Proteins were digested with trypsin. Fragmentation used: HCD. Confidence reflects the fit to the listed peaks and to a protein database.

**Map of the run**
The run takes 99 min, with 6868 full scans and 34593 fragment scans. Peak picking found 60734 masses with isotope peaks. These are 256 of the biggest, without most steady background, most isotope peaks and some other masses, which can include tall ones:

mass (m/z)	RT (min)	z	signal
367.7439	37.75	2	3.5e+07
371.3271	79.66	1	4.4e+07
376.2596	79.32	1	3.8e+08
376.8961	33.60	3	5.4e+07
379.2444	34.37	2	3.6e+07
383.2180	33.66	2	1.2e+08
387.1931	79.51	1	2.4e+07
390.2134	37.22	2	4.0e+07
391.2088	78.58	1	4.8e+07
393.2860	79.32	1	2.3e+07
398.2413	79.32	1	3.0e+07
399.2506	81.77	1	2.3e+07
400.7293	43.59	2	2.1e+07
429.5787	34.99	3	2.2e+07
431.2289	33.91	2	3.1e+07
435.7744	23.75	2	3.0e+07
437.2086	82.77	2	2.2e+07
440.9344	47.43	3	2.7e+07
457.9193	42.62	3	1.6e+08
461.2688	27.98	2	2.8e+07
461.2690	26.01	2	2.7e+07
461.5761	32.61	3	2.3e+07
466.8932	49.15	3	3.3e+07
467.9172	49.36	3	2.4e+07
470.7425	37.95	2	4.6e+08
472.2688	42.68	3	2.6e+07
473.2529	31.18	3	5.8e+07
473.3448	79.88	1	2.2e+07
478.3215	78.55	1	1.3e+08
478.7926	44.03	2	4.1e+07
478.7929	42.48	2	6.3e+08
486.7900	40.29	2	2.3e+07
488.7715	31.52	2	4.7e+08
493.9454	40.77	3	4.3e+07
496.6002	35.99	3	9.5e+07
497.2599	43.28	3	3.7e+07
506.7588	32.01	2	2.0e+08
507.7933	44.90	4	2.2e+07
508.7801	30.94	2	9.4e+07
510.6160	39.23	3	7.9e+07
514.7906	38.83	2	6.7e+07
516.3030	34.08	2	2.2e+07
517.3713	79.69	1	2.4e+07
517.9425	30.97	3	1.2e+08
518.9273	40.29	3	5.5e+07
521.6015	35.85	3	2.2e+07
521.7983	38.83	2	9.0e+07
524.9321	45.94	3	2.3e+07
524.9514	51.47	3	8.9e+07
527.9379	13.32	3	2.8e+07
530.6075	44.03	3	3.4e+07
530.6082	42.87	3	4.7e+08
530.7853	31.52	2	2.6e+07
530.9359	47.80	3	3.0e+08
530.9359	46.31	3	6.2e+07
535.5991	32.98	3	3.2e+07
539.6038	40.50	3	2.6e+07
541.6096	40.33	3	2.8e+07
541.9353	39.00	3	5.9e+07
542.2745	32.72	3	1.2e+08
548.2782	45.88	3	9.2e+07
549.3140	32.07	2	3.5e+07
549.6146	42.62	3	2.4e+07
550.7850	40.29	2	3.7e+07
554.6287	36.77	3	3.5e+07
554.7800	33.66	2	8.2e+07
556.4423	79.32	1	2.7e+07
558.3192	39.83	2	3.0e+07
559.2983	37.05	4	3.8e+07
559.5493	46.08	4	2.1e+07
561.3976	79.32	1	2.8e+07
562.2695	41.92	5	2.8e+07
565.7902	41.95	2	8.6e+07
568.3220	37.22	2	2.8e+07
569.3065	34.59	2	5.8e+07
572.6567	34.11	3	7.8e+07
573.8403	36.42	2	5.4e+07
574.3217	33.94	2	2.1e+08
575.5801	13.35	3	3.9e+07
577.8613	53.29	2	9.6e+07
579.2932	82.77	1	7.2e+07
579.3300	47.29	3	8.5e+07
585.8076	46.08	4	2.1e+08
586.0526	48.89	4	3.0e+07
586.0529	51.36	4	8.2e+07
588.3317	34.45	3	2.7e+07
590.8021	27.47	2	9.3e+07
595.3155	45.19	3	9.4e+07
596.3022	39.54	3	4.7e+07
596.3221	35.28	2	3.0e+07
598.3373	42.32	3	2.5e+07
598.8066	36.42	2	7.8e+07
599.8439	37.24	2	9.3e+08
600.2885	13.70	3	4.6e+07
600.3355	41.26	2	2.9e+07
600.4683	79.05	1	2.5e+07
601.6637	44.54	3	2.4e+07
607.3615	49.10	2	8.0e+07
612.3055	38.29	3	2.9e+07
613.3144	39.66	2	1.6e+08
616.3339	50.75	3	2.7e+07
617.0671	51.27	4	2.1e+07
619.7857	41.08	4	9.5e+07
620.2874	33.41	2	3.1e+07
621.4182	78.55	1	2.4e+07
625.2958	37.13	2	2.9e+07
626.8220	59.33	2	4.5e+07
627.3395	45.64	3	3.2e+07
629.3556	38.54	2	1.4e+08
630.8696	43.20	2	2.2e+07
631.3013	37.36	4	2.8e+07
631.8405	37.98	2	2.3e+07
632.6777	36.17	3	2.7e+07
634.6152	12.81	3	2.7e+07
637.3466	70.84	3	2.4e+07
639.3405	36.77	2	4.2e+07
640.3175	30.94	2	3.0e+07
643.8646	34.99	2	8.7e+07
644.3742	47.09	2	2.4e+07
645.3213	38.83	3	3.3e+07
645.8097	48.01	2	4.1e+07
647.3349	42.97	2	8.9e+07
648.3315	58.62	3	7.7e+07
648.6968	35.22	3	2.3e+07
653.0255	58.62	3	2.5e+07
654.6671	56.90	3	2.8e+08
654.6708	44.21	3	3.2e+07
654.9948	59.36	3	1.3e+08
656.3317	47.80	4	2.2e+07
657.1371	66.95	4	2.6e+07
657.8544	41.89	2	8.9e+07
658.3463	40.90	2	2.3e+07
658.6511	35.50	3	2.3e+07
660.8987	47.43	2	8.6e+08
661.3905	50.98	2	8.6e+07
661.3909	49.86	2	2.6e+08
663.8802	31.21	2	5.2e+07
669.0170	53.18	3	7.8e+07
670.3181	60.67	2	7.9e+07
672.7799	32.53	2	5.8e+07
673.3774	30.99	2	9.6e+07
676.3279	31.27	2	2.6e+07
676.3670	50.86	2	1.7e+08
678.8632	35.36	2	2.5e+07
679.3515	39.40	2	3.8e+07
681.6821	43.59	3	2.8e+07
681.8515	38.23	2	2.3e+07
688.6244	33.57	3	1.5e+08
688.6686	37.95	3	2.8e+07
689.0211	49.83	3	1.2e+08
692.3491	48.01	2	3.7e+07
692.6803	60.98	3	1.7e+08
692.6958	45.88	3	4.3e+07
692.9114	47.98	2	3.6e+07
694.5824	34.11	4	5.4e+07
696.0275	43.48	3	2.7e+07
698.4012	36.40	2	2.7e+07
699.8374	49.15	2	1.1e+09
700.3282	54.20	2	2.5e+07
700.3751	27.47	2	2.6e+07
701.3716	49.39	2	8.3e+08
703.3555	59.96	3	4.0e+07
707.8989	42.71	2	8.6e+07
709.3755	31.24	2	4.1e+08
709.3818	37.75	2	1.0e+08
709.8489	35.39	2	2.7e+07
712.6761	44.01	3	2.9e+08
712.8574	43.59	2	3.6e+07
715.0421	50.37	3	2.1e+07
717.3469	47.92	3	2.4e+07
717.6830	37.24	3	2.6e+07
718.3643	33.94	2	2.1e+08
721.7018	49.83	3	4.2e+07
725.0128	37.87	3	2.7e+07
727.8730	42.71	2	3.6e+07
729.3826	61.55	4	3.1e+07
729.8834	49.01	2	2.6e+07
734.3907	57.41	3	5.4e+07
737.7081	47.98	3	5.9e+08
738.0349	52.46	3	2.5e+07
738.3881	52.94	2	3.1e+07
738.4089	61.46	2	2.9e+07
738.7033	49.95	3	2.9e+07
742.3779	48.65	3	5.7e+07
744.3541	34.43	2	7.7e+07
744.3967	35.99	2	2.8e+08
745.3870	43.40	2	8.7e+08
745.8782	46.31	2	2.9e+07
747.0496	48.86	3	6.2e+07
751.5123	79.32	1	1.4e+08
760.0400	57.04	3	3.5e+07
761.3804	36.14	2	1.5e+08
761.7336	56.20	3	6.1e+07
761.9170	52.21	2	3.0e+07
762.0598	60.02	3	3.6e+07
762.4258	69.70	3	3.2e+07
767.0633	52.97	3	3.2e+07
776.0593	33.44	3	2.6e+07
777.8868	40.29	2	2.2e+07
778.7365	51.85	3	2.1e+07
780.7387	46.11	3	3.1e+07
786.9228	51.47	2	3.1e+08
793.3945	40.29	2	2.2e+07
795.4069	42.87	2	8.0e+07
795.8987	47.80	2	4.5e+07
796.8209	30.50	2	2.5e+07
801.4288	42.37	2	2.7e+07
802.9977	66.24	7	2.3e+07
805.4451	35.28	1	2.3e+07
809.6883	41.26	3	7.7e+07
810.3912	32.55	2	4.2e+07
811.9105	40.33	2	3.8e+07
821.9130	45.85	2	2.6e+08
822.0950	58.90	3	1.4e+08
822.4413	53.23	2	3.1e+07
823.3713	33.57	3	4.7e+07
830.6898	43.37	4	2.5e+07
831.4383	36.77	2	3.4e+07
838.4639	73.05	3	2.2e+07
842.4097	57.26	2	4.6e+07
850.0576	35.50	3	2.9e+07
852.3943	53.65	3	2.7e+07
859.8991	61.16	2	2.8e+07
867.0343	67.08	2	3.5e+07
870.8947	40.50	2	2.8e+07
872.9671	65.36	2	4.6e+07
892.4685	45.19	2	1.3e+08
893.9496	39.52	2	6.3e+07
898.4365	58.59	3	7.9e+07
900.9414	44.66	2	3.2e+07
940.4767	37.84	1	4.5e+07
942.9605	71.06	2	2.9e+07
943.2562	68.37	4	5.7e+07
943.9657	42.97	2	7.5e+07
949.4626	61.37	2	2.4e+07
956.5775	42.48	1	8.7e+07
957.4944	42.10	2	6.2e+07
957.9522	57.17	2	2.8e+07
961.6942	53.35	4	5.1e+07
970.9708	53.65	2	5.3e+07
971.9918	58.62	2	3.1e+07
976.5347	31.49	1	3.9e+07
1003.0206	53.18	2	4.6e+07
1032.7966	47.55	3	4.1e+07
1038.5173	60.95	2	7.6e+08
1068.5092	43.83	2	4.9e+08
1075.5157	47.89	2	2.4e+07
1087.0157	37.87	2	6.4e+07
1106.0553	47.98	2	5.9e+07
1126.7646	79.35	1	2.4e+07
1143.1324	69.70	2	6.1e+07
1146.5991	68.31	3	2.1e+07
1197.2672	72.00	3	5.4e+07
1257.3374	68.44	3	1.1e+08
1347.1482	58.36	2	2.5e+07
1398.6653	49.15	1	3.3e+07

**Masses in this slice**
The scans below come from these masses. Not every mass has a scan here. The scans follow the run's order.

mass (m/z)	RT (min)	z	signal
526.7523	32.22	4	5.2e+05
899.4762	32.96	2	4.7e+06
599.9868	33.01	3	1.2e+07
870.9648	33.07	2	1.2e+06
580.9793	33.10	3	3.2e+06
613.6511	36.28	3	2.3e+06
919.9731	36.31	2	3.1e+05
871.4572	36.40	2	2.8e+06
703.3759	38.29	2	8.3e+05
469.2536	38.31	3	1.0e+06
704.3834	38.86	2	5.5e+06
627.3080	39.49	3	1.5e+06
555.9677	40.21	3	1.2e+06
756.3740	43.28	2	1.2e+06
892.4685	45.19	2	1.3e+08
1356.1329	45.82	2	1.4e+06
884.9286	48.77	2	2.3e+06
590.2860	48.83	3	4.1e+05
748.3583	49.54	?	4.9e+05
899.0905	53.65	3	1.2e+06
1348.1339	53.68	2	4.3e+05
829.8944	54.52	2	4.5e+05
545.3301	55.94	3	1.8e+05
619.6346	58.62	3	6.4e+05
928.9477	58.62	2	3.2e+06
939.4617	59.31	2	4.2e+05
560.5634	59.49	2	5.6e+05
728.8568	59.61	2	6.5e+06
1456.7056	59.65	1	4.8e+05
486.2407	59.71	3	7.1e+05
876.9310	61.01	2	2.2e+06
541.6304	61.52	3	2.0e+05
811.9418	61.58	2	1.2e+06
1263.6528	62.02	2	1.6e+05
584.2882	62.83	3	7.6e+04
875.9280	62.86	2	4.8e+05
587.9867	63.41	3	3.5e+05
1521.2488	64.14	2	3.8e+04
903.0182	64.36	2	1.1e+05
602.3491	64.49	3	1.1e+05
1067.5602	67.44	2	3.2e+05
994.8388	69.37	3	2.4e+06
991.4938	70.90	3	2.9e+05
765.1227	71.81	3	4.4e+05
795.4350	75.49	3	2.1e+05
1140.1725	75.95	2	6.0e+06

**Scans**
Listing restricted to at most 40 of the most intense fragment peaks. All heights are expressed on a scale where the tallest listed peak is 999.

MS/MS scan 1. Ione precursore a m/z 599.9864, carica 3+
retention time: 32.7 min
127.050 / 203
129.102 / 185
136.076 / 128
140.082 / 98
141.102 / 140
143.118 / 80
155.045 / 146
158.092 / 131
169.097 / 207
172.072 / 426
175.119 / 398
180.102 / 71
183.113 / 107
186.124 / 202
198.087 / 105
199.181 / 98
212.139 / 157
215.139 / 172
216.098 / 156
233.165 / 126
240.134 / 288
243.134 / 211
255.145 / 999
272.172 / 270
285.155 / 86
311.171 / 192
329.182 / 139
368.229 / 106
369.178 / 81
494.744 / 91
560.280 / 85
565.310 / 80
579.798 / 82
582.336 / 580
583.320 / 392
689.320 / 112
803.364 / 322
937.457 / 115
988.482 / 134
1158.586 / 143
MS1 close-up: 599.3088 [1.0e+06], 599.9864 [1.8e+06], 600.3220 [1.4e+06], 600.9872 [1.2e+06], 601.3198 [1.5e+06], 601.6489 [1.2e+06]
Explained peaks:
  175.119 y1
  560.280 y4
  689.320 y5
  803.364 y6
  988.482 y7
  494.744 y7^2
  1158.586 y9
  579.798 y9^2
  172.072 b2
  285.155 b3
  158.092 y1-NH3
  155.045 b2-NH3
Peptide candidates:
* GNLELLGLK[Carbamidomethyl]NEQQER | very likely

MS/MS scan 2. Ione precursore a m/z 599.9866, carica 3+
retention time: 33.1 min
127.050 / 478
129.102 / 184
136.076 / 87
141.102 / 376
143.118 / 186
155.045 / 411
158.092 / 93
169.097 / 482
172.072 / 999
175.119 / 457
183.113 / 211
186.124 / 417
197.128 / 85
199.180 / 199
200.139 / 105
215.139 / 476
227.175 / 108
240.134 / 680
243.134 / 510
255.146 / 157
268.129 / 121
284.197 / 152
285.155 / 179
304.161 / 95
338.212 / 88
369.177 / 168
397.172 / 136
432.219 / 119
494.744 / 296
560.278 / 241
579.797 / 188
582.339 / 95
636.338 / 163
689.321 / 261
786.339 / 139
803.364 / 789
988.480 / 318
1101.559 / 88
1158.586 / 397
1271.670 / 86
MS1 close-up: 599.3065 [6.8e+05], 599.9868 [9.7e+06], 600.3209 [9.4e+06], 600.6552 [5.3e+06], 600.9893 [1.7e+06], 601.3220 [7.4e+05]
The same precursor as scan 1 and at about the same time. The peaks in common include scan 1's y1, y4, y5, y6, y7, y7^2, y9 and y9^2.
Explained peaks:
  175.119 y1
  304.161 y2
  432.219 y3
  560.278 y4
  689.321 y5
  803.364 y6
  988.480 y7
  494.744 y7^2
  1101.559 y8
  1158.586 y9
  579.797 y9^2
  1271.670 y10
  636.338 y10^2
  172.072 b2
  285.155 b3
  158.092 y1-NH3
  786.339 y6-NH3
  155.045 b2-NH3
  268.129 b3-NH3
  397.172 b4-NH3
  199.180 internal LL-CO
  215.139 internal LE-CO
  227.175 internal LL
  243.134 internal LE
  284.197 internal LLG
Peptide candidates:
* GNLELLGLK[Carbamidomethyl]NEQQER | very likely

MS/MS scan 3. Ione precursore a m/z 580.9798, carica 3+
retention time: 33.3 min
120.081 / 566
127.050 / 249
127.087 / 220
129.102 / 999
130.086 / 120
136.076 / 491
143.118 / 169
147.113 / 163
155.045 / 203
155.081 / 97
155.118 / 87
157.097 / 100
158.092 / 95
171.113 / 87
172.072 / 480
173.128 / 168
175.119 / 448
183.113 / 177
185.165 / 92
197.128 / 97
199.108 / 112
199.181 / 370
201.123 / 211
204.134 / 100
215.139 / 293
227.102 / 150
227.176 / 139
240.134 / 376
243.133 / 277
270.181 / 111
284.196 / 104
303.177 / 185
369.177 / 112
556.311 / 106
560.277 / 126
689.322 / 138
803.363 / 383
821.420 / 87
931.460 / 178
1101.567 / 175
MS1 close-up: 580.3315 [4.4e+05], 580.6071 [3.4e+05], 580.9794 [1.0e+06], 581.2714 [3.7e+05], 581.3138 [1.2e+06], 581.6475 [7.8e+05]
Relative to scan 1, the neutral mass is about 57.02 Da lighter. Shared peaks include scan 1's b2, y1, y4, y5 and y6. Moved by the same mass: scan 1's y7 to 931.460, y9 to 1101.567.
Explained peaks:
  175.119 y1
  560.277 y4
  689.322 y5
  803.363 y6
  931.460 y7
  1101.567 y9
  172.072 b2
  158.092 y1-NH3
  155.045 b2-NH3
  284.196 internal LLG
Peptide candidates:
* GNLELLGLKNEQQER | near certain

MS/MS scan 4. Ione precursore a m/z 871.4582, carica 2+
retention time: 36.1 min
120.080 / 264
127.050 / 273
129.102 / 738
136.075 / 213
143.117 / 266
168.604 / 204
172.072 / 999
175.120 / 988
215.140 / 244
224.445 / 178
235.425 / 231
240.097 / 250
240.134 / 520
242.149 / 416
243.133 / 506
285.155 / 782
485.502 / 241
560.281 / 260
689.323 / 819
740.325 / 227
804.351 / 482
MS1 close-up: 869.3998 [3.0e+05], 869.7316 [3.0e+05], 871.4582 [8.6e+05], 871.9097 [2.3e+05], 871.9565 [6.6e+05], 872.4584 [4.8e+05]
Explained peaks:
  175.120 y1
  560.281 y4
  689.323 y5
  804.351 y6
  172.072 b2
  285.155 b3
  215.140 internal LE-CO
  243.133 internal LE
Peptide candidates:
* GNLELLGLKN[Deamidated]EQQER | toss-up

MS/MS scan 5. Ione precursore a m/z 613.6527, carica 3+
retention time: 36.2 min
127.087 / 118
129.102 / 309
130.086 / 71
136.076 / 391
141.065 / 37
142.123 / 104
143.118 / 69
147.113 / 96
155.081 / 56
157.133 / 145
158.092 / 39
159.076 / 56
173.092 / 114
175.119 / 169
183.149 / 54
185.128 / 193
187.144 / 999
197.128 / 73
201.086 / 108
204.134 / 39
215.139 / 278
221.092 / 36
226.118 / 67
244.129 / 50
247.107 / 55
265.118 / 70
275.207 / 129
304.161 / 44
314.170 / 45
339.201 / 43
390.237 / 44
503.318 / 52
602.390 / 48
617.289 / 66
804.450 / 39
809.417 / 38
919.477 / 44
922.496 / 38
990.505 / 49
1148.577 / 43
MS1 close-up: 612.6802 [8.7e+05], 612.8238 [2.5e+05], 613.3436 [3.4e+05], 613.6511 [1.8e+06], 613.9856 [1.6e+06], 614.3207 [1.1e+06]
Explained peaks:
  147.113 y1
  275.207 y2
  390.237 y3
  503.318 y4
  602.390 y5
  804.450 y7
  919.477 y8
  990.505 y9
  1148.577 y11
  215.139 b2
  129.102 y1-H2O
  130.086 y1-NH3
  197.128 b2-H2O
  187.144 a2
  141.065 internal GT-H2O
  155.081 internal TA-H2O
  157.133 internal IA-CO
  159.076 internal GT
  173.092 internal TA
  185.128 internal IA
  201.086 internal AE
  221.092 internal YG
  244.129 internal DK
  314.170 internal IAE
  136.076 imm(Y)
Peptide candidates:
* TIIAEYGTADSDVLDKK | near certain

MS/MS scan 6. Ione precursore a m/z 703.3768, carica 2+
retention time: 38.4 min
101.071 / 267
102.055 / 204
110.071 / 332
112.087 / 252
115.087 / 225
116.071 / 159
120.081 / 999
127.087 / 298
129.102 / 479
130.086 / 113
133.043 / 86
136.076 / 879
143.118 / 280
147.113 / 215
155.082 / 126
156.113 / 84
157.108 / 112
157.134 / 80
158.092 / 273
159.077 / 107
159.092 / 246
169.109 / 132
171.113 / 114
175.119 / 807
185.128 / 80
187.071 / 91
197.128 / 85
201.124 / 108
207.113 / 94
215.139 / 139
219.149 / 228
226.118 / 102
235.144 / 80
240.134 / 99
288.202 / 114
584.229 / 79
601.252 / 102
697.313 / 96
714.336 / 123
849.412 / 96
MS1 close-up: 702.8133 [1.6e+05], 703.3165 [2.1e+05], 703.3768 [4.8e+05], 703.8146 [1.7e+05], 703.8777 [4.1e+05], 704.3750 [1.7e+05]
Explained peaks:
  175.119 y1
  288.202 y2
  601.252 b5
  714.336 b6
  157.108 y1-H2O
  158.092 y1-NH3
  584.229 b5-NH3
  697.313 b6-NH3
  102.055 imm(E)
  112.087 imm(R-NH3)
  136.076 imm(Y)
Peptide candidates:
* RGEEELYALGIR | very likely

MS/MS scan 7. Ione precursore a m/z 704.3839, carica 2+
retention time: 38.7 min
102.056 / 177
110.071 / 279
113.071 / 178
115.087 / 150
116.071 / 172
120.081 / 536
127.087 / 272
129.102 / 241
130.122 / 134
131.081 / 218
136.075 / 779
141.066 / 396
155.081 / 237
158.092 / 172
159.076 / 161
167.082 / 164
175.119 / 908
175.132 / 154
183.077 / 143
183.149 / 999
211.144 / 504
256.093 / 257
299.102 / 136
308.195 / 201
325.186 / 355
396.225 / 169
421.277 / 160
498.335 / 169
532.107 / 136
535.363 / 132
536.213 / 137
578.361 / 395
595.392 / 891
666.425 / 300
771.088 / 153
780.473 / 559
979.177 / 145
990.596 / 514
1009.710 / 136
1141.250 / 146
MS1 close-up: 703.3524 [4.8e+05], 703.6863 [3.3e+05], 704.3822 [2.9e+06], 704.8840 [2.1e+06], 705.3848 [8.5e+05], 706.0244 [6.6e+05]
Explained peaks:
  175.119 y1
  498.335 y4
  595.392 y5
  666.425 y6
  780.473 y7
  990.596 y9
  159.076 b2
  158.092 y1-NH3
  578.361 y5-NH3
  141.066 b2-H2O
  256.093 b3-H2O
  131.081 a2
  183.149 internal PL-CO
  211.144 internal PL
  308.195 internal PPL
  325.186 internal PLN
  396.225 internal PLNA
  421.277 internal PPLI
Peptide candidates:
* GTDGSPLNAPPLIR | near certain

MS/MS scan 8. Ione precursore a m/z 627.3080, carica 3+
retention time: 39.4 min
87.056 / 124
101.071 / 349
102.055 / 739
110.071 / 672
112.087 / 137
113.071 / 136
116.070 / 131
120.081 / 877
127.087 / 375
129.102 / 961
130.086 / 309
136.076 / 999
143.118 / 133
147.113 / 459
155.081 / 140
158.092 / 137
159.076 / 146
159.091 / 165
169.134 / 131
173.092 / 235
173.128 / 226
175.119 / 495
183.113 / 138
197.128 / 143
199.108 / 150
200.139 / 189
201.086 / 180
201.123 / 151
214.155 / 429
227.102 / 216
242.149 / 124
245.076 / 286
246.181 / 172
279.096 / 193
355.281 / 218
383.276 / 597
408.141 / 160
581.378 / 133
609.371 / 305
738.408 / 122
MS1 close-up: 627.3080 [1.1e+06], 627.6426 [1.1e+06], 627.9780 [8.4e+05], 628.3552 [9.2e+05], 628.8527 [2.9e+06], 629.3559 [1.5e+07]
Explained peaks:
  147.113 y1
  246.181 y2
  383.276 b3
  609.371 b5
  738.408 b6
  129.102 y1-H2O
  130.086 y1-NH3
  127.087 b2-NH3^2
  355.281 a3
  581.378 a5
  408.141 internal EYD
  102.055 imm(E)
  112.087 imm(R-NH3)
  136.076 imm(Y)
Peptide candidates:
* RLLPEEGTAEYDEMVK | very likely

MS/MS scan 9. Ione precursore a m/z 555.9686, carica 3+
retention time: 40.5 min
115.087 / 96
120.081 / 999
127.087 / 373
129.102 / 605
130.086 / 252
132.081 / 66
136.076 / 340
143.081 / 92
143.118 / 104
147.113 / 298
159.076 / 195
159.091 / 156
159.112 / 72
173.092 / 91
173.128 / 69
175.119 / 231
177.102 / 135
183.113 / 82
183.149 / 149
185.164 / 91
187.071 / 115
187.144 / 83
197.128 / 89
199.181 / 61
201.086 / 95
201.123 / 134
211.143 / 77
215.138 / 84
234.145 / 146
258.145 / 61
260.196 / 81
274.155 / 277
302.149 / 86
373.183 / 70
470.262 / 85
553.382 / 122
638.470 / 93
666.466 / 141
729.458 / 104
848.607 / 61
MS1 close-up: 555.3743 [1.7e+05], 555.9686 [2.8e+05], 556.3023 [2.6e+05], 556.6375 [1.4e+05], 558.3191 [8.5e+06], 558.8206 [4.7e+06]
Explained peaks: no assignments
Peptide candidates: unidentified

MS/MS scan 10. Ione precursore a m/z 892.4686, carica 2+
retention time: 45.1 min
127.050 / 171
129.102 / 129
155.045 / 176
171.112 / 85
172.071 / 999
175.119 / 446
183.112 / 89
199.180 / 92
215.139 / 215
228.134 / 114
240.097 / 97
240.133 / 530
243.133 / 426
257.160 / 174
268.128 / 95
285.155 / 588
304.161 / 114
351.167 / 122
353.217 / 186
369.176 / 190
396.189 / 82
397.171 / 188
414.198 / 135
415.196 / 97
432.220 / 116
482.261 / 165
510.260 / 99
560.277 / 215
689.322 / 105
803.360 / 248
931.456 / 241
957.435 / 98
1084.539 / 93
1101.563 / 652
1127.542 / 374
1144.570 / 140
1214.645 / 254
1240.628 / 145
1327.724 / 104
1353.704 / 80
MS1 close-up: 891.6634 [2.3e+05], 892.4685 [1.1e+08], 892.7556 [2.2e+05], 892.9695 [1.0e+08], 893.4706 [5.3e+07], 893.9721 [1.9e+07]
Explained peaks: no assignments
Peptide candidates: no peptide assigned

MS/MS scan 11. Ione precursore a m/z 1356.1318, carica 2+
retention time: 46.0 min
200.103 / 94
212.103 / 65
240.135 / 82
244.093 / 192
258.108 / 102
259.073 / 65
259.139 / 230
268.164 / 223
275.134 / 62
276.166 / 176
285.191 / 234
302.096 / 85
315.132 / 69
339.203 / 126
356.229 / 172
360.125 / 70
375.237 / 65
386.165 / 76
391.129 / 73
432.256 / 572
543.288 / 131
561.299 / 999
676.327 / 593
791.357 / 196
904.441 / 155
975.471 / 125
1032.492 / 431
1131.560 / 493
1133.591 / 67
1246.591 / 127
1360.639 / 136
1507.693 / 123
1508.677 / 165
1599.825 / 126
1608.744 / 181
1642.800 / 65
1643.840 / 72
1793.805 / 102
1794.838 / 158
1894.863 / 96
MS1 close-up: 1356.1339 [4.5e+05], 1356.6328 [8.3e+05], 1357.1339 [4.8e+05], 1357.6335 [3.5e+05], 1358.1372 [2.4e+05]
Explained peaks:
  276.166 y2
  375.237 y3
  432.256 y4
  561.299 y5
  676.327 y6
  791.357 y7
  904.441 y8
  1032.492 y10
  1131.560 y11
  1246.591 y12
  1360.639 y13
  1507.693 y14
  1608.744 y15
  1793.805 y17
  1894.863 y18
  285.191 b2
  356.229 b3
  975.471 b9
  259.139 y2-NH3
  543.288 y5-H2O
  268.164 b2-NH3
  339.203 b3-NH3
  244.093 internal DQ
  258.108 internal AAD
  302.096 internal DEG
  315.132 internal ADQ
  386.165 internal AADQ
  391.129 internal DQM[Oxidation]
Peptide candidates:
* LK[Carbamyl]AADQM[Oxidation]TGQTFNDVGALDDEGVTR | likely
* [Carbamyl]-LKAADQM[Oxidation]TGQTFNDVGALDDEGVTR | long shot
Positional isomers that this scan does not fully resolve.

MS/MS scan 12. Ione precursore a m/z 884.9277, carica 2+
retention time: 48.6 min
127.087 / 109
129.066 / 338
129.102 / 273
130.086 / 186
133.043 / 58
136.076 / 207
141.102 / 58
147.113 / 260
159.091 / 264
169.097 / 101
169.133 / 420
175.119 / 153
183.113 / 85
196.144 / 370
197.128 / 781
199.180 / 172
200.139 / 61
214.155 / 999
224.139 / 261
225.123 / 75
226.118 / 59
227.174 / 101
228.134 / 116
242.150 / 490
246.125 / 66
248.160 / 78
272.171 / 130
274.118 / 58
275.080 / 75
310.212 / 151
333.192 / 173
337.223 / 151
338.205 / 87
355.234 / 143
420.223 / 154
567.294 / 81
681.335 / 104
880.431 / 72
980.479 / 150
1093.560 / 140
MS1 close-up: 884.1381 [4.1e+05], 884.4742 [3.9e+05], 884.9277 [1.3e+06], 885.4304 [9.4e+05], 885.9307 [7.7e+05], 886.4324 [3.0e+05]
Explained peaks:
  147.113 y1
  333.192 y2
  420.223 y3
  567.294 y4
  681.335 y5
  880.431 y7
  242.150 b2
  355.234 b3
  129.102 y1-H2O
  130.086 y1-NH3
  224.139 b2-H2O
  225.123 b2-NH3
  337.223 b3-H2O
  338.205 b3-NH3
  214.155 a2
  199.180 internal II-CO
  200.139 internal LN-CO
  227.174 internal II
  228.134 internal LN
  246.125 internal SW-CO
  274.118 internal SW
  275.080 internal NC[Carbamidomethyl]
  133.043 imm(C(cam))
  159.091 imm(W)
Peptide candidates:
* QIILNC[Carbamidomethyl]M[Oxidation]AQNFSWK | near certain

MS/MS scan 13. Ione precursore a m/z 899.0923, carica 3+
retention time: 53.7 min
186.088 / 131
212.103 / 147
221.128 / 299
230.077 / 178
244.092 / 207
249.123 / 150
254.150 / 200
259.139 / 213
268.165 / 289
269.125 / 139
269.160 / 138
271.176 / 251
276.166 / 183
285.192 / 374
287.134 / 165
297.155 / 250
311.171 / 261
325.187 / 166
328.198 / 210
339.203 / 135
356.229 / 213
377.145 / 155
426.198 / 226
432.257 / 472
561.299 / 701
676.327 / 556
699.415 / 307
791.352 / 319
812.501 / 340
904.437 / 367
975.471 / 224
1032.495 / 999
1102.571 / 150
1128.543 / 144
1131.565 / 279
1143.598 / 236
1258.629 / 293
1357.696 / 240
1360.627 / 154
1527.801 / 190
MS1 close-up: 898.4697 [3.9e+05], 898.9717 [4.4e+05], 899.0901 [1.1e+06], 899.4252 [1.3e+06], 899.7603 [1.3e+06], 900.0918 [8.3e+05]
Explained peaks:
  276.166 y2
  432.257 y4
  561.299 y5
  676.327 y6
  791.352 y7
  904.437 y8
  975.471 y9
  1032.495 y10
  1131.565 y11
  1360.627 y13
  285.192 b2
  356.229 b3
  259.139 y2-NH3
  268.165 b2-NH3
  339.203 b3-NH3
  186.088 internal GQ
  221.128 internal TF-CO
  230.077 internal ND
  244.092 internal DQ
  249.123 internal TF
  269.125 internal TGQ-H2O
  287.134 internal TGQ
  377.145 internal FND
Peptide candidates:
* LK[Carbamyl]AADQMTGQTFNDVGALDDEGVTR | very likely

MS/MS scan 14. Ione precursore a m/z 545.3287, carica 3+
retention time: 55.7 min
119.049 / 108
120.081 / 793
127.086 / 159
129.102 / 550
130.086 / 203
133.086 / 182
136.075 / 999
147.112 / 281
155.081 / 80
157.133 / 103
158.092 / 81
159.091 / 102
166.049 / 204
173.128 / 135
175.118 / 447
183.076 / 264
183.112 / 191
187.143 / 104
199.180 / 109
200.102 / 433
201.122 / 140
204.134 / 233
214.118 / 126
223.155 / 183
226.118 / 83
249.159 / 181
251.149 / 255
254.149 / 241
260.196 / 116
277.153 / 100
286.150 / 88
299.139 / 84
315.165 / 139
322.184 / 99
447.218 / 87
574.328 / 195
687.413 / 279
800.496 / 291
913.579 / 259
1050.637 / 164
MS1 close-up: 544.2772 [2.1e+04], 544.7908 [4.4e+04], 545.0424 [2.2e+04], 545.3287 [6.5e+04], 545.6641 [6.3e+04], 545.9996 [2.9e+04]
Explained peaks:
  175.118 y1
  574.328 y5
  687.413 y6
  800.496 y7
  913.579 y8
  1050.637 y9
  200.102 b2
  158.092 y1-NH3
  286.150 y2-NH3
  183.076 b2-NH3
  322.184 internal AIH
Peptide candidates:
* AQVTAIHLIIGTLQR | near certain

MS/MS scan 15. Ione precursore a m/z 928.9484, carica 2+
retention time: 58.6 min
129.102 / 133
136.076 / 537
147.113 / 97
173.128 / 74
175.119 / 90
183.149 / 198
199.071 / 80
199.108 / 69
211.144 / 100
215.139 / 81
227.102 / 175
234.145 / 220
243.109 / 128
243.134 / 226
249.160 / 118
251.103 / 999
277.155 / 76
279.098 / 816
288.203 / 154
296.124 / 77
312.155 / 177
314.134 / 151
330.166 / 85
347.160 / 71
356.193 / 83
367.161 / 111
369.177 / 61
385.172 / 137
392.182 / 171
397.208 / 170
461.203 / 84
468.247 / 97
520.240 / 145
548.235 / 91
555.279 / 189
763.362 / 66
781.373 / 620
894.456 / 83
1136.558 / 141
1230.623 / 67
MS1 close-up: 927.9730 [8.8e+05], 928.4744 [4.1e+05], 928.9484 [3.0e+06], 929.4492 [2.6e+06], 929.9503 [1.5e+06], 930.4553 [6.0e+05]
Explained peaks:
  147.113 y1
  234.145 y2
  397.208 y3
  468.247 y4
  555.279 y5
  781.373 y7
  894.456 y8
  1136.558 y11
  279.098 b2
  392.182 b3
  129.102 y1-H2O
  763.362 y7-H2O
  251.103 a2
  183.149 internal LP-CO
  199.108 internal PE-CO
  211.144 internal LP
  215.139 internal LE-CO
  227.102 internal PE
  243.109 internal GAN
  243.134 internal LE
  249.160 internal YL-CO
  277.155 internal YL
  296.124 internal PES-H2O
  312.155 internal LES-H2O
  314.134 internal PES
  330.166 internal LES
  356.193 internal LGAN
  385.172 internal PESA
  548.235 internal PESAY
  136.076 imm(Y)
Peptide candidates:
* DYLESLGANLPESAYSK | near certain

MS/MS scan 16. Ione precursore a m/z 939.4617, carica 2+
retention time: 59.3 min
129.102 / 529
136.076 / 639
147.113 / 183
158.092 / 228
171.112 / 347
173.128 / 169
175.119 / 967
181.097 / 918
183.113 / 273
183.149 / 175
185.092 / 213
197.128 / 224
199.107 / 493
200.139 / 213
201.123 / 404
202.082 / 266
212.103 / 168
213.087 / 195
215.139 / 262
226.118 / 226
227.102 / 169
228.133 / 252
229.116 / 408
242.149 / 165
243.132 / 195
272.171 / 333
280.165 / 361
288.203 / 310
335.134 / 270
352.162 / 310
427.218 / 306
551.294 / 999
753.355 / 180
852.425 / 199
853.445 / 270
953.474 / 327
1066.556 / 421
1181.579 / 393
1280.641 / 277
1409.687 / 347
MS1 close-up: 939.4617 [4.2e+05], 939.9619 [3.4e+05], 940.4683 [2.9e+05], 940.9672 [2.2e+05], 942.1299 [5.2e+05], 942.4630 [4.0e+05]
Explained peaks:
  175.119 y1
  551.294 y5
  753.355 y7
  852.425 y8
  953.474 y9
  1066.556 y10
  1181.579 y11
  1280.641 y12
  1409.687 y13
  158.092 y1-NH3
  352.162 b4-H2O
  427.218 internal PTVE
Peptide candidates:
* GNPTVEVDITVSDGTFAR | near certain

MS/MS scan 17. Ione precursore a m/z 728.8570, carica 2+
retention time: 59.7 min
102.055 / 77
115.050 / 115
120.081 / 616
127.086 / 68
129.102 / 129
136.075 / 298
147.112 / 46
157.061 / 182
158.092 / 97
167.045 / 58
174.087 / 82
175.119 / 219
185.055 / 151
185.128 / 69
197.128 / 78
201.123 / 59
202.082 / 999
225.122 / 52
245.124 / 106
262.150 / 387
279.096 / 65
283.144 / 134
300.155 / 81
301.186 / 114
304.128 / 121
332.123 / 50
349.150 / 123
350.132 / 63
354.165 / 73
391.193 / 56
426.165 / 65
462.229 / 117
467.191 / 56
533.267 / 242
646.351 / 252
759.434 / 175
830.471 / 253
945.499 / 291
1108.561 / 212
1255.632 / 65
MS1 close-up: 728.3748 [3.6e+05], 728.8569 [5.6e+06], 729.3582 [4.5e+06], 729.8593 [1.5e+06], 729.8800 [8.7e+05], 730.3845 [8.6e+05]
Explained peaks:
  175.119 y1
  262.150 y2
  391.193 y3
  462.229 y4
  533.267 y5
  646.351 y6
  759.434 y7
  830.471 y8
  945.499 y9
  1108.561 y10
  1255.632 y11
  202.082 b2
  349.150 b3
  158.092 y1-NH3
  245.124 y2-NH3
  185.055 b2-NH3
  332.123 b3-NH3
  174.087 a2
  185.128 internal AL
  279.096 internal YD
  300.155 internal DAL
  350.132 internal YDA
  426.165 internal FYD
  102.055 imm(E)
  120.081 imm(F)
  136.075 imm(Y)
Peptide candidates:
* SNFYDALLAAESR | near certain

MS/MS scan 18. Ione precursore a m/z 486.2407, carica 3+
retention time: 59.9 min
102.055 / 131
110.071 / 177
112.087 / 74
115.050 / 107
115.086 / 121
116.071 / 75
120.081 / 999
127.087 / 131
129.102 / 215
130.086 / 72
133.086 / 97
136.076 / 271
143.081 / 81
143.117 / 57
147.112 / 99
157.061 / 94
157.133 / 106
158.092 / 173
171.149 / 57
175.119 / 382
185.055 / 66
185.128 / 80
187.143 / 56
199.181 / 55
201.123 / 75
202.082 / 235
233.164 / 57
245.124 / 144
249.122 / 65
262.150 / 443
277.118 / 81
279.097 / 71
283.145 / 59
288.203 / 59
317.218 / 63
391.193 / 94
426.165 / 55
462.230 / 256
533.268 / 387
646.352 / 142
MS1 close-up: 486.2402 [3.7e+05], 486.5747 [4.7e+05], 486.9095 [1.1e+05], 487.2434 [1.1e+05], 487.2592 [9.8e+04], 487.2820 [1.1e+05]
Same neutral mass as scan 17, at another charge and at about the same time. Shared peaks include that scan's b2, y1, y2, y3, y4, y5 and y6.
Explained peaks:
  175.119 y1
  262.150 y2
  391.193 y3
  462.230 y4
  533.268 y5
  646.352 y6
  202.082 b2
  158.092 y1-NH3
  245.124 y2-NH3
  185.055 b2-NH3
  115.086 internal AA-CO
  143.081 internal AA
  157.133 internal AL-CO
  185.128 internal AL
  279.097 internal YD
  426.165 internal FYD
  102.055 imm(E)
  112.087 imm(R-NH3)
  120.081 imm(F)
  136.076 imm(Y)
Peptide candidates:
* SNFYDALLAAESR | near certain

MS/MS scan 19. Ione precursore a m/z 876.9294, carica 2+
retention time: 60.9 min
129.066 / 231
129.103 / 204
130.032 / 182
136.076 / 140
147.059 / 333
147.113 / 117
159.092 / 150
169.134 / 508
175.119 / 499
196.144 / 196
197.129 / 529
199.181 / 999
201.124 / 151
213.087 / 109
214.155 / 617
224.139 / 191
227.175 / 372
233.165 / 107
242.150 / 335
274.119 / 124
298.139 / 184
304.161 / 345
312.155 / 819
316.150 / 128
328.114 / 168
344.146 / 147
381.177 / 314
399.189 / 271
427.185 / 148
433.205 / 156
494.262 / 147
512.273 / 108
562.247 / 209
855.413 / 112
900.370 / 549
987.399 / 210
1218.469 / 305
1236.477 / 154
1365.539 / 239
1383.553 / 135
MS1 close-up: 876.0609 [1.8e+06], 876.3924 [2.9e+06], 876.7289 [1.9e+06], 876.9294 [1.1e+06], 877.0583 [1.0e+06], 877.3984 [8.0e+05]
Explained peaks:
  147.113 y1
  242.150 b2
  129.103 y1-H2O
  224.139 b2-H2O
  855.413 b7-H2O
  214.155 a2
  159.092 imm(W)
Peptide candidates:
* QIILNC[Carbamidomethyl]MAQNFSWK | toss-up

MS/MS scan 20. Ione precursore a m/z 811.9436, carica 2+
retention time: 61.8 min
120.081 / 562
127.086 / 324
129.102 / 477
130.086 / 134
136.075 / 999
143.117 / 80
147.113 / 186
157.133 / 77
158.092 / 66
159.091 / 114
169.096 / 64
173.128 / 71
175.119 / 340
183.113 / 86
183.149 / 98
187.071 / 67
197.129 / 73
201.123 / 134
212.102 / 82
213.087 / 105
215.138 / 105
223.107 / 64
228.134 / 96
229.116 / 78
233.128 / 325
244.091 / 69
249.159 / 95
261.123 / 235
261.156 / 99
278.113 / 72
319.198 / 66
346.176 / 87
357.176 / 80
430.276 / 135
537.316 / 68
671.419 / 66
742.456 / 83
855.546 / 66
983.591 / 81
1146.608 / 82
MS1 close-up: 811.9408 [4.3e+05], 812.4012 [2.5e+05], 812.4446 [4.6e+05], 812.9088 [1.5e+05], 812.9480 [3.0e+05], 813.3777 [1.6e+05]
Explained peaks:
  175.119 y1
  430.276 y4
  1146.608 y11
  201.123 b2
  158.092 y1-NH3
  183.113 b2-H2O
  346.176 b3-H2O
  173.128 a2
  136.075 imm(Y)
Peptide candidates:
* LSYLNSSSIIDAALR | very likely

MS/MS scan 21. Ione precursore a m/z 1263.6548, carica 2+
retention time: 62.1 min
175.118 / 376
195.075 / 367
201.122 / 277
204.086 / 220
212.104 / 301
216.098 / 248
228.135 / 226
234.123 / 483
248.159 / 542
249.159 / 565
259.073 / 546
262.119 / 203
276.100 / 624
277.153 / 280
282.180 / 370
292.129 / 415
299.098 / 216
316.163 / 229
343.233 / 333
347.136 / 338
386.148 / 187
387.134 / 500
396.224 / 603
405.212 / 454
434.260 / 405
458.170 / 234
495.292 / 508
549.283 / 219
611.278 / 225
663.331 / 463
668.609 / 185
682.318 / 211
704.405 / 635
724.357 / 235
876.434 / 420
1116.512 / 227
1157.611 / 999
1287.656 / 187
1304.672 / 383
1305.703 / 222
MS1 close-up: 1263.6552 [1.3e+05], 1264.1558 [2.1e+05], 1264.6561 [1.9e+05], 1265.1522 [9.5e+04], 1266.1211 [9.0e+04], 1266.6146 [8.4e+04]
Explained peaks:
  248.159 y2
  434.260 y4
  549.283 y5
  663.331 y6
  876.434 y8
  1157.611 y11
  1304.672 y12
  277.153 b2
  405.212 b3
  1287.656 y12-NH3
  249.159 a2
  216.098 internal ASG
  282.180 internal PAI
  316.163 internal FPA
  347.136 internal M[Oxidation]QA
  396.224 internal PAIN
  495.292 internal PAINV
Peptide candidates:
* LYQM[Oxidation]QASGTLLFPAINVNDSVTK | likely
* LYQMQANGSLLFPAINVNDSVTK picked at isotope +3 | long shot
The evidence is split between these peptides.

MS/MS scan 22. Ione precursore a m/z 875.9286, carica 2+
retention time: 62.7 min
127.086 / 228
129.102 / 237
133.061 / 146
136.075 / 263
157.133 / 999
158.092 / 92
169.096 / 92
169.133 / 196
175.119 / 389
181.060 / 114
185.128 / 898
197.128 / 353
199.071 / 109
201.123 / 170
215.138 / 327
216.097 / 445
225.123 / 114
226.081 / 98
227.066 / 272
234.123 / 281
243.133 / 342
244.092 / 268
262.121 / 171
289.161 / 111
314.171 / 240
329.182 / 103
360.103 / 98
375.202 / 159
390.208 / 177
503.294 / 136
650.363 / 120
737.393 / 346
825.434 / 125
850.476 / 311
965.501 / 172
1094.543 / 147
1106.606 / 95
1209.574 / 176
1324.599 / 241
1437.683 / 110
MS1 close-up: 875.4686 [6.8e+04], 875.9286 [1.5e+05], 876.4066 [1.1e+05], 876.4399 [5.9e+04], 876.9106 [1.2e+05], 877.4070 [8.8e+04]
Explained peaks:
  175.119 y1
  289.161 y2
  390.208 y3
  503.294 y4
  650.363 y5
  737.393 y6
  850.476 y7
  965.501 y8
  1094.543 y9
  1209.574 y10
  1324.599 y11
  1437.683 y12
  185.128 b2
  314.171 b3
  158.092 y1-NH3
  157.133 a2
  197.128 internal LT-H2O
  201.123 internal IS
  215.138 internal LT
  216.097 internal TN
  225.123 internal LE-H2O
  243.133 internal LE
  329.182 internal LTN
  360.103 internal DDE
Peptide candidates:
* ALELDDEDISFLTNR | near certain

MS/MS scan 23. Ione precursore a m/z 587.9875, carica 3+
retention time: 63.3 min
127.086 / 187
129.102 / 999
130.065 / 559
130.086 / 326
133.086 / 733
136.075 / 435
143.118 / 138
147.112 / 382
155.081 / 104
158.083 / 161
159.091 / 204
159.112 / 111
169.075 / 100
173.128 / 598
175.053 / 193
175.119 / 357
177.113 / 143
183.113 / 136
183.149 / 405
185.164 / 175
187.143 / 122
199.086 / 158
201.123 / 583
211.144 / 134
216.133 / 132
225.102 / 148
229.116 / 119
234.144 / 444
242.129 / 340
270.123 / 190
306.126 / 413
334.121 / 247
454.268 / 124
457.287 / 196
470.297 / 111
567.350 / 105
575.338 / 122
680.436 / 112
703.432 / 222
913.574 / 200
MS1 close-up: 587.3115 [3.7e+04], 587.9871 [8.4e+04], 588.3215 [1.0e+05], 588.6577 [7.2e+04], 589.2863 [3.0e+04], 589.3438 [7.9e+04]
Explained peaks:
  147.112 y1
  234.144 y2
  575.338 y5
  703.432 y6
  913.574 y8
  457.287 y8^2
  334.121 b2
  129.102 y1-H2O
  130.086 y1-NH3
  216.133 y2-H2O
  270.123 b2-CH4SO
  306.126 a2
  454.268 internal DPIK
  470.297 internal IKDL
  567.350 internal PIKDL
  680.436 internal PIKDLI
  159.091 imm(W)
Peptide candidates:
* M[Oxidation]WSIVTDPIKDLISK | very likely

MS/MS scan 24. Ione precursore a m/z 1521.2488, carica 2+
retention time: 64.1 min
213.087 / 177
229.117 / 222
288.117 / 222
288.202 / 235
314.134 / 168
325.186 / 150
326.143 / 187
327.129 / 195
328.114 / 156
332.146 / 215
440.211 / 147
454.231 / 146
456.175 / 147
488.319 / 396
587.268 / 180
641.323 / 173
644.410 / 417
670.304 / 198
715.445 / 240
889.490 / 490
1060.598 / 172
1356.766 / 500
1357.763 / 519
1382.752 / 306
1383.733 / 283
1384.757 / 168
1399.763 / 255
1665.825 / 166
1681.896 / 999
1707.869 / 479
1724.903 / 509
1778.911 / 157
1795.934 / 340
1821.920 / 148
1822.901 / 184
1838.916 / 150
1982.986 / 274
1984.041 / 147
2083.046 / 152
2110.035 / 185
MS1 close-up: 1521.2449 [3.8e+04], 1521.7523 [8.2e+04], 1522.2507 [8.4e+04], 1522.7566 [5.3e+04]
Explained peaks:
  288.202 y2
  488.319 y4
  644.410 y6
  715.445 y7
  1060.598 y9
  1399.763 y12
  1724.903 y15
  229.117 b2
  1382.752 y12-NH3
  1707.869 y15-NH3
  1821.920 y16-NH3
  288.117 internal SEA
  314.134 internal TET-H2O
  326.143 internal NPN
  332.146 internal TET
  454.231 internal NPEL
Peptide candidates:
* VESEAGLTETWNPNNPELK[Carbamidomethyl]C[Carbamidomethyl]AGVSLIR | toss-up

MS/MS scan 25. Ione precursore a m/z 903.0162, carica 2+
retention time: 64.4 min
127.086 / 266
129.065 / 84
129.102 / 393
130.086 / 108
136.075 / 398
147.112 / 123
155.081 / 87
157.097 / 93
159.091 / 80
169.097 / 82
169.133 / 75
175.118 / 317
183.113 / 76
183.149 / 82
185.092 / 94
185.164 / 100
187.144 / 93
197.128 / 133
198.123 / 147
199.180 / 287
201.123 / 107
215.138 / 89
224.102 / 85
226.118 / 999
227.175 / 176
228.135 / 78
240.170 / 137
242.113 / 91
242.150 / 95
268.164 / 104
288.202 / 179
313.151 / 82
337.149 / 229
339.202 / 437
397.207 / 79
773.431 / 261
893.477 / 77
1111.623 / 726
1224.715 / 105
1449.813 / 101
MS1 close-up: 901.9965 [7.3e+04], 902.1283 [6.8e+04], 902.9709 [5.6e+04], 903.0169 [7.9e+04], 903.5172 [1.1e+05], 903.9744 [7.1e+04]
Explained peaks:
  175.118 y1
  773.431 y7
  1111.623 y10
  1224.715 y11
  1449.813 y13
  227.175 b2
  199.180 a2
  242.150 internal GIA
  268.164 internal LPG
  339.202 internal PQL
  136.075 imm(Y)
Peptide candidates:
* LLEPQLPQLPGIAPYR | very likely

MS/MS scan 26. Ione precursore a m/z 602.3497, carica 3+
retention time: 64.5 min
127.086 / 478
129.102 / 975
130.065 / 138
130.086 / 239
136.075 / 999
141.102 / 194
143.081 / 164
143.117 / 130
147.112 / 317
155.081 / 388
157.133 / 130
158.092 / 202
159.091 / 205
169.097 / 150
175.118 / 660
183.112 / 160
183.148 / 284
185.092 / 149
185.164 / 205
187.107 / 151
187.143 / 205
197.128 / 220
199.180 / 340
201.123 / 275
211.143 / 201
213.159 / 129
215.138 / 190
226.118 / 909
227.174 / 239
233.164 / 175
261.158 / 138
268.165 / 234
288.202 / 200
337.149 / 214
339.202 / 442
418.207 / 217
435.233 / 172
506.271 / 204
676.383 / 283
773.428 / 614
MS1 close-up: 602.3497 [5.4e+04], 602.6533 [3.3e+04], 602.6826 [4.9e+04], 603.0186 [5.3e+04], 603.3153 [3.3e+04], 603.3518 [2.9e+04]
The same neutral mass as scan 25, in a different charge state and at about the same time. Recurring here: that scan's b2, y1 and y7.
Explained peaks:
  175.118 y1
  435.233 y3
  506.271 y4
  676.383 y6
  773.428 y7
  227.174 b2
  158.092 y1-NH3
  418.207 y3-NH3
  199.180 a2
  268.165 internal LPG
  339.202 internal PQL
  136.075 imm(Y)
Peptide candidates:
* LLEPQLPQLPGIAPYR | very likely

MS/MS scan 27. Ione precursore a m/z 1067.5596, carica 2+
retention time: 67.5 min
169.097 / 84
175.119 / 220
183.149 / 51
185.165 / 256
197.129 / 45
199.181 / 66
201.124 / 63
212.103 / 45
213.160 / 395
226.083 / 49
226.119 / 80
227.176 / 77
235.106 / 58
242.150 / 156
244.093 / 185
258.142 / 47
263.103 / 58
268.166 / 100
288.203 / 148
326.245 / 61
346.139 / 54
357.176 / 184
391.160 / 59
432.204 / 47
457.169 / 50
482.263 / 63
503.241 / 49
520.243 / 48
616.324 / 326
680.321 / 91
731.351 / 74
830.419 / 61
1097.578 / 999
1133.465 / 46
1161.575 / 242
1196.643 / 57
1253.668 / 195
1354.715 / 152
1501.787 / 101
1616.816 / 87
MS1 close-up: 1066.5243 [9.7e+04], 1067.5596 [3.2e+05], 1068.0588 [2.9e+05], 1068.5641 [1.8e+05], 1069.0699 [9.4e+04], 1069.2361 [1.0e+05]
Explained peaks:
  175.119 y1
  680.321 y5
  1161.575 y10
  213.160 b2
  326.245 b3
  432.204 y3-CH4SO
  503.241 y4-CH4SO
  616.324 y5-CH4SO
  731.351 y6-CH4SO
  830.419 y7-CH4SO
  1097.578 y10-CH4SO
  1196.643 y11-CH4SO
  1253.668 y12-CH4SO
  1354.715 y13-CH4SO
  1501.787 y14-CH4SO
  1616.816 y15-CH4SO
  185.165 a2
  258.142 internal TGV
  268.166 internal VPA
  357.176 internal LQD
  391.160 internal QDF
  482.263 internal PAVVD
Peptide candidates:
* VLLQDFTGVPAVVDLAC[Propionamide]M[Oxidation]R | toss-up

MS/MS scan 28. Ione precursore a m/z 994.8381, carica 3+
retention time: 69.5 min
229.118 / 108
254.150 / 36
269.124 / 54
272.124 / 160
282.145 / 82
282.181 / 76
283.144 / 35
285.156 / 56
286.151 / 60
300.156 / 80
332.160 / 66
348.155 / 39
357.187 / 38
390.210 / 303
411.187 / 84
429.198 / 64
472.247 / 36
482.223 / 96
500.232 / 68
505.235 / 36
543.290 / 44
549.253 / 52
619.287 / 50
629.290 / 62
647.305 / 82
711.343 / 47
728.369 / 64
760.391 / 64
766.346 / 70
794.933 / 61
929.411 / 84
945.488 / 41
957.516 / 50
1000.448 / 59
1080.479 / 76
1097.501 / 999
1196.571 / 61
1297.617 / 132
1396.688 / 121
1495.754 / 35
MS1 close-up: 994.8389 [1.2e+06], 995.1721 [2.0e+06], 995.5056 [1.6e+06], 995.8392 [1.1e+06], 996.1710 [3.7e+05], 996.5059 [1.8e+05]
Explained peaks: no assignments
Peptide candidates: not identified

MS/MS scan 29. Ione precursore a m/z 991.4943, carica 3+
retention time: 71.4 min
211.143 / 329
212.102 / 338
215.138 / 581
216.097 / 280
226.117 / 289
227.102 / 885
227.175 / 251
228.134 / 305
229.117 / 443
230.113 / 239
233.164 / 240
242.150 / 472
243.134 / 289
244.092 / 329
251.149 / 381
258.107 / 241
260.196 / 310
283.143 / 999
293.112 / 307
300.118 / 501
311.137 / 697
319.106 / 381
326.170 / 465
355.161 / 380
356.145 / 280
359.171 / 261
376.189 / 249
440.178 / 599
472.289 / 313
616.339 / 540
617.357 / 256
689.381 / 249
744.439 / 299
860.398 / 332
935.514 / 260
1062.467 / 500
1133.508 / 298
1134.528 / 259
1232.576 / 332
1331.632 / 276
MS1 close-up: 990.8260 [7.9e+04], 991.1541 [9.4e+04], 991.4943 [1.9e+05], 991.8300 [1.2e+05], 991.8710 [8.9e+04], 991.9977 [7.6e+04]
Explained peaks:
  472.289 y4
  616.339 y6
  860.398 y8
  1062.467 y10
  1133.508 y11
  1232.576 y12
  1331.632 y13
  319.106 b3
  228.134 y4-NH3^2
  326.170 internal PEV
Peptide candidates:
* C[Carbamidomethyl]SALQWNPEVITQLVVASDEDGSPSLR picked at isotope +1 | very likely

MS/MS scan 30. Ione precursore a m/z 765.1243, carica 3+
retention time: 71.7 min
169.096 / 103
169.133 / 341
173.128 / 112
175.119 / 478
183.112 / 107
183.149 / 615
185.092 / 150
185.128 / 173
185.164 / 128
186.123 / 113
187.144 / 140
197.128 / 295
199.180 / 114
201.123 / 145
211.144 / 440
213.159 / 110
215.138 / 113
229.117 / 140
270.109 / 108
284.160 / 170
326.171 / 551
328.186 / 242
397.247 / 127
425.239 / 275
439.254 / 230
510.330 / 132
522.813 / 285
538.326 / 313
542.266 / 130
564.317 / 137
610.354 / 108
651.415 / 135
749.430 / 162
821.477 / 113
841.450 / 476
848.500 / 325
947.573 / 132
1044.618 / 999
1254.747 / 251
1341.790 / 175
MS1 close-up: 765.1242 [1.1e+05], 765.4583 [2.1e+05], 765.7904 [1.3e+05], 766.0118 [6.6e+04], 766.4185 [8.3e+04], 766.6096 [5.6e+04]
Explained peaks:
  175.119 y1
  564.317 y4
  749.430 y5
  848.500 y6
  947.573 y7
  1044.618 y8
  522.813 y8^2
  1254.747 y10
  1341.790 y11
  211.144 b2
  439.254 b4
  538.326 b5
  821.477 b8-H2O
  183.149 a2
  510.330 a5
  169.133 internal PV-CO
  173.128 internal IS-CO
  183.112 internal IS-H2O
  185.092 internal SP
  185.164 internal VI-CO
  187.144 internal TL-CO
  197.128 internal PV
  201.123 internal IS
  213.159 internal VI
  215.138 internal TL
  229.117 internal LD
  326.171 internal PLD
  328.186 internal LDV
  425.239 internal PLDV
  610.354 internal PVVK[Carbamidomethyl]E
Peptide candidates:
* LPLDVISTLSPLPVVK[Carbamidomethyl]EIFR | toss-up
* LPLDVISTISPLPVVK[Carbamidomethyl]EIFR | toss-up
These differ only by I and L, which have the same mass.

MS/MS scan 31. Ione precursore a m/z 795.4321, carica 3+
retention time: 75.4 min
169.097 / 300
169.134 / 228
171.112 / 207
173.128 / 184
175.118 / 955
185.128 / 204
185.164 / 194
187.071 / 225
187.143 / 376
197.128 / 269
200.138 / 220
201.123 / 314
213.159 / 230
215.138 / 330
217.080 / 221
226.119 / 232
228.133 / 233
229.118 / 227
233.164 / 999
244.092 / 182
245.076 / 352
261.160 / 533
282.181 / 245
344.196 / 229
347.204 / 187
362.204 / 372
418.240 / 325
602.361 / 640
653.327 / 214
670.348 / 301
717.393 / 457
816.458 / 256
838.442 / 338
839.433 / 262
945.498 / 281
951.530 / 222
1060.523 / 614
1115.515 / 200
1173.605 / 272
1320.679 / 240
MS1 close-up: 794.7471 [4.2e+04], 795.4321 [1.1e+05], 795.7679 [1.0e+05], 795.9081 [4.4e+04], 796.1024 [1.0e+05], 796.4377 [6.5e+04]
Explained peaks:
  175.118 y1
  347.204 y3
  418.240 y4
  602.361 y6
  717.393 y7
  816.458 y8
  945.498 y9
  1060.523 y10
  1173.605 y11
  1320.679 y12
  185.128 b2
  670.348 b6
  838.442 b8
  951.530 b9
  653.327 b6-NH3
  169.097 internal AP
  187.071 internal DA
  201.123 internal ID-CO
  217.080 internal DE-CO
  229.118 internal ID
  233.164 internal IF-CO
  244.092 internal EN
  245.076 internal DE
  261.160 internal IF
  282.181 internal PAI
Peptide candidates:
* LAK[Carbamyl]ENAPAIIFIDEVDAIATAR | likely
* [Carbamyl]-LAKENAPAIIFIDEVDAIATAR | long shot
Positional isomers that this scan does not fully resolve.

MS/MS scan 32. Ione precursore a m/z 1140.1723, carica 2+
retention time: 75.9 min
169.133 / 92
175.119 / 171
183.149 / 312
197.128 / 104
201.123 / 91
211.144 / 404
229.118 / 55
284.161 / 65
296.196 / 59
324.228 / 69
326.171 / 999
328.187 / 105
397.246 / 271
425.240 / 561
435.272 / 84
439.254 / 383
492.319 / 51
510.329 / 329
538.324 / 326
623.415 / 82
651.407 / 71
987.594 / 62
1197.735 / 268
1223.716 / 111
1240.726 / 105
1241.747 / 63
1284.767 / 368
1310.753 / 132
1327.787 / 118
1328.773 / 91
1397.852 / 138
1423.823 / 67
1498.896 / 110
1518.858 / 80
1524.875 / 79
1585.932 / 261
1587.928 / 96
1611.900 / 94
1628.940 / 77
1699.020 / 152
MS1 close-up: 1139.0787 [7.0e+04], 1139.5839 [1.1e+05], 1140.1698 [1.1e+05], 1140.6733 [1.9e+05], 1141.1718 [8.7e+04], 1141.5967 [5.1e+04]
Explained peaks: no assignments
Peptide candidates: none found

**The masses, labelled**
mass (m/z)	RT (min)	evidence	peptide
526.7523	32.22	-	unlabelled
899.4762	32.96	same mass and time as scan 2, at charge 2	GNLELLGLK[Carbamidomethyl]NEQQER
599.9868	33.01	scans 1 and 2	GNLELLGLK[Carbamidomethyl]NEQQER
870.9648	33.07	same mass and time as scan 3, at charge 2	GNLELLGLKNEQQER
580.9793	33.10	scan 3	GNLELLGLKNEQQER
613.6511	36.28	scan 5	TIIAEYGTADSDVLDKK
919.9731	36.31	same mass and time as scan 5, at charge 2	TIIAEYGTADSDVLDKK
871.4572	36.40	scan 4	GNLELLGLKN[Deamidated]EQQER (only a guess)
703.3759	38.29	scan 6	RGEEELYALGIR
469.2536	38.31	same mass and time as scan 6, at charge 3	RGEEELYALGIR
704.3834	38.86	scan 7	GTDGSPLNAPPLIR
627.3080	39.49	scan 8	RLLPEEGTAEYDEMVK
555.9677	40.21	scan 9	unlabelled
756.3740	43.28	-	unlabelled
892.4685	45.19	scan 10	unlabelled
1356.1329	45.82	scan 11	LK[Carbamyl]AADQM[Oxidation]TGQTFNDVGALDDEGVTR (site uncertain)
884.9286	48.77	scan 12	QIILNC[Carbamidomethyl]M[Oxidation]AQNFSWK
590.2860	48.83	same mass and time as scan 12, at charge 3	QIILNC[Carbamidomethyl]M[Oxidation]AQNFSWK
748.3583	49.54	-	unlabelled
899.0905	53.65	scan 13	LK[Carbamyl]AADQMTGQTFNDVGALDDEGVTR
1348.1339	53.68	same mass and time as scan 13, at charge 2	LK[Carbamyl]AADQMTGQTFNDVGALDDEGVTR
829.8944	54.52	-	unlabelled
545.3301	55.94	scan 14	AQVTAIHLIIGTLQR
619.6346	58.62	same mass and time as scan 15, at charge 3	DYLESLGANLPESAYSK
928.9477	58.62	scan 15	DYLESLGANLPESAYSK
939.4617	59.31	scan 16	GNPTVEVDITVSDGTFAR
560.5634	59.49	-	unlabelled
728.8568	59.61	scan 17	SNFYDALLAAESR
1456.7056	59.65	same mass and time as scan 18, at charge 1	SNFYDALLAAESR
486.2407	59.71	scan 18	SNFYDALLAAESR
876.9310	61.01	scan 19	QIILNC[Carbamidomethyl]MAQNFSWK (uncertain)
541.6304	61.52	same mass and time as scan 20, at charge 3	LSYLNSSSIIDAALR
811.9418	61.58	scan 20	LSYLNSSSIIDAALR
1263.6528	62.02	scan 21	LYQM[Oxidation]QASGTLLFPAINVNDSVTK (uncertain)
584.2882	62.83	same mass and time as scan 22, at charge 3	ALELDDEDISFLTNR
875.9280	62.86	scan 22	ALELDDEDISFLTNR
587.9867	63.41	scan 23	M[Oxidation]WSIVTDPIKDLISK
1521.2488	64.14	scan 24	VESEAGLTETWNPNNPELK[Carbamidomethyl]C[Carbamidomethyl]AGVSLIR (only a guess)
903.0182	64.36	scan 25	LLEPQLPQLPGIAPYR
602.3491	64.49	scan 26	LLEPQLPQLPGIAPYR
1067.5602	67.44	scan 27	VLLQDFTGVPAVVDLAC[Propionamide]M[Oxidation]R (only a guess)
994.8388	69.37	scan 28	unlabelled
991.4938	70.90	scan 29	C[Carbamidomethyl]SALQWNPEVITQLVVASDEDGSPSLR picked at isotope +1
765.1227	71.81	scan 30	LPLDVISTLSPLPVVK[Carbamidomethyl]EIFR (I or L uncertain)
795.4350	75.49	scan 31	LAK[Carbamyl]ENAPAIIFIDEVDAIATAR (site uncertain)
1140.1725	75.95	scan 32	unlabelled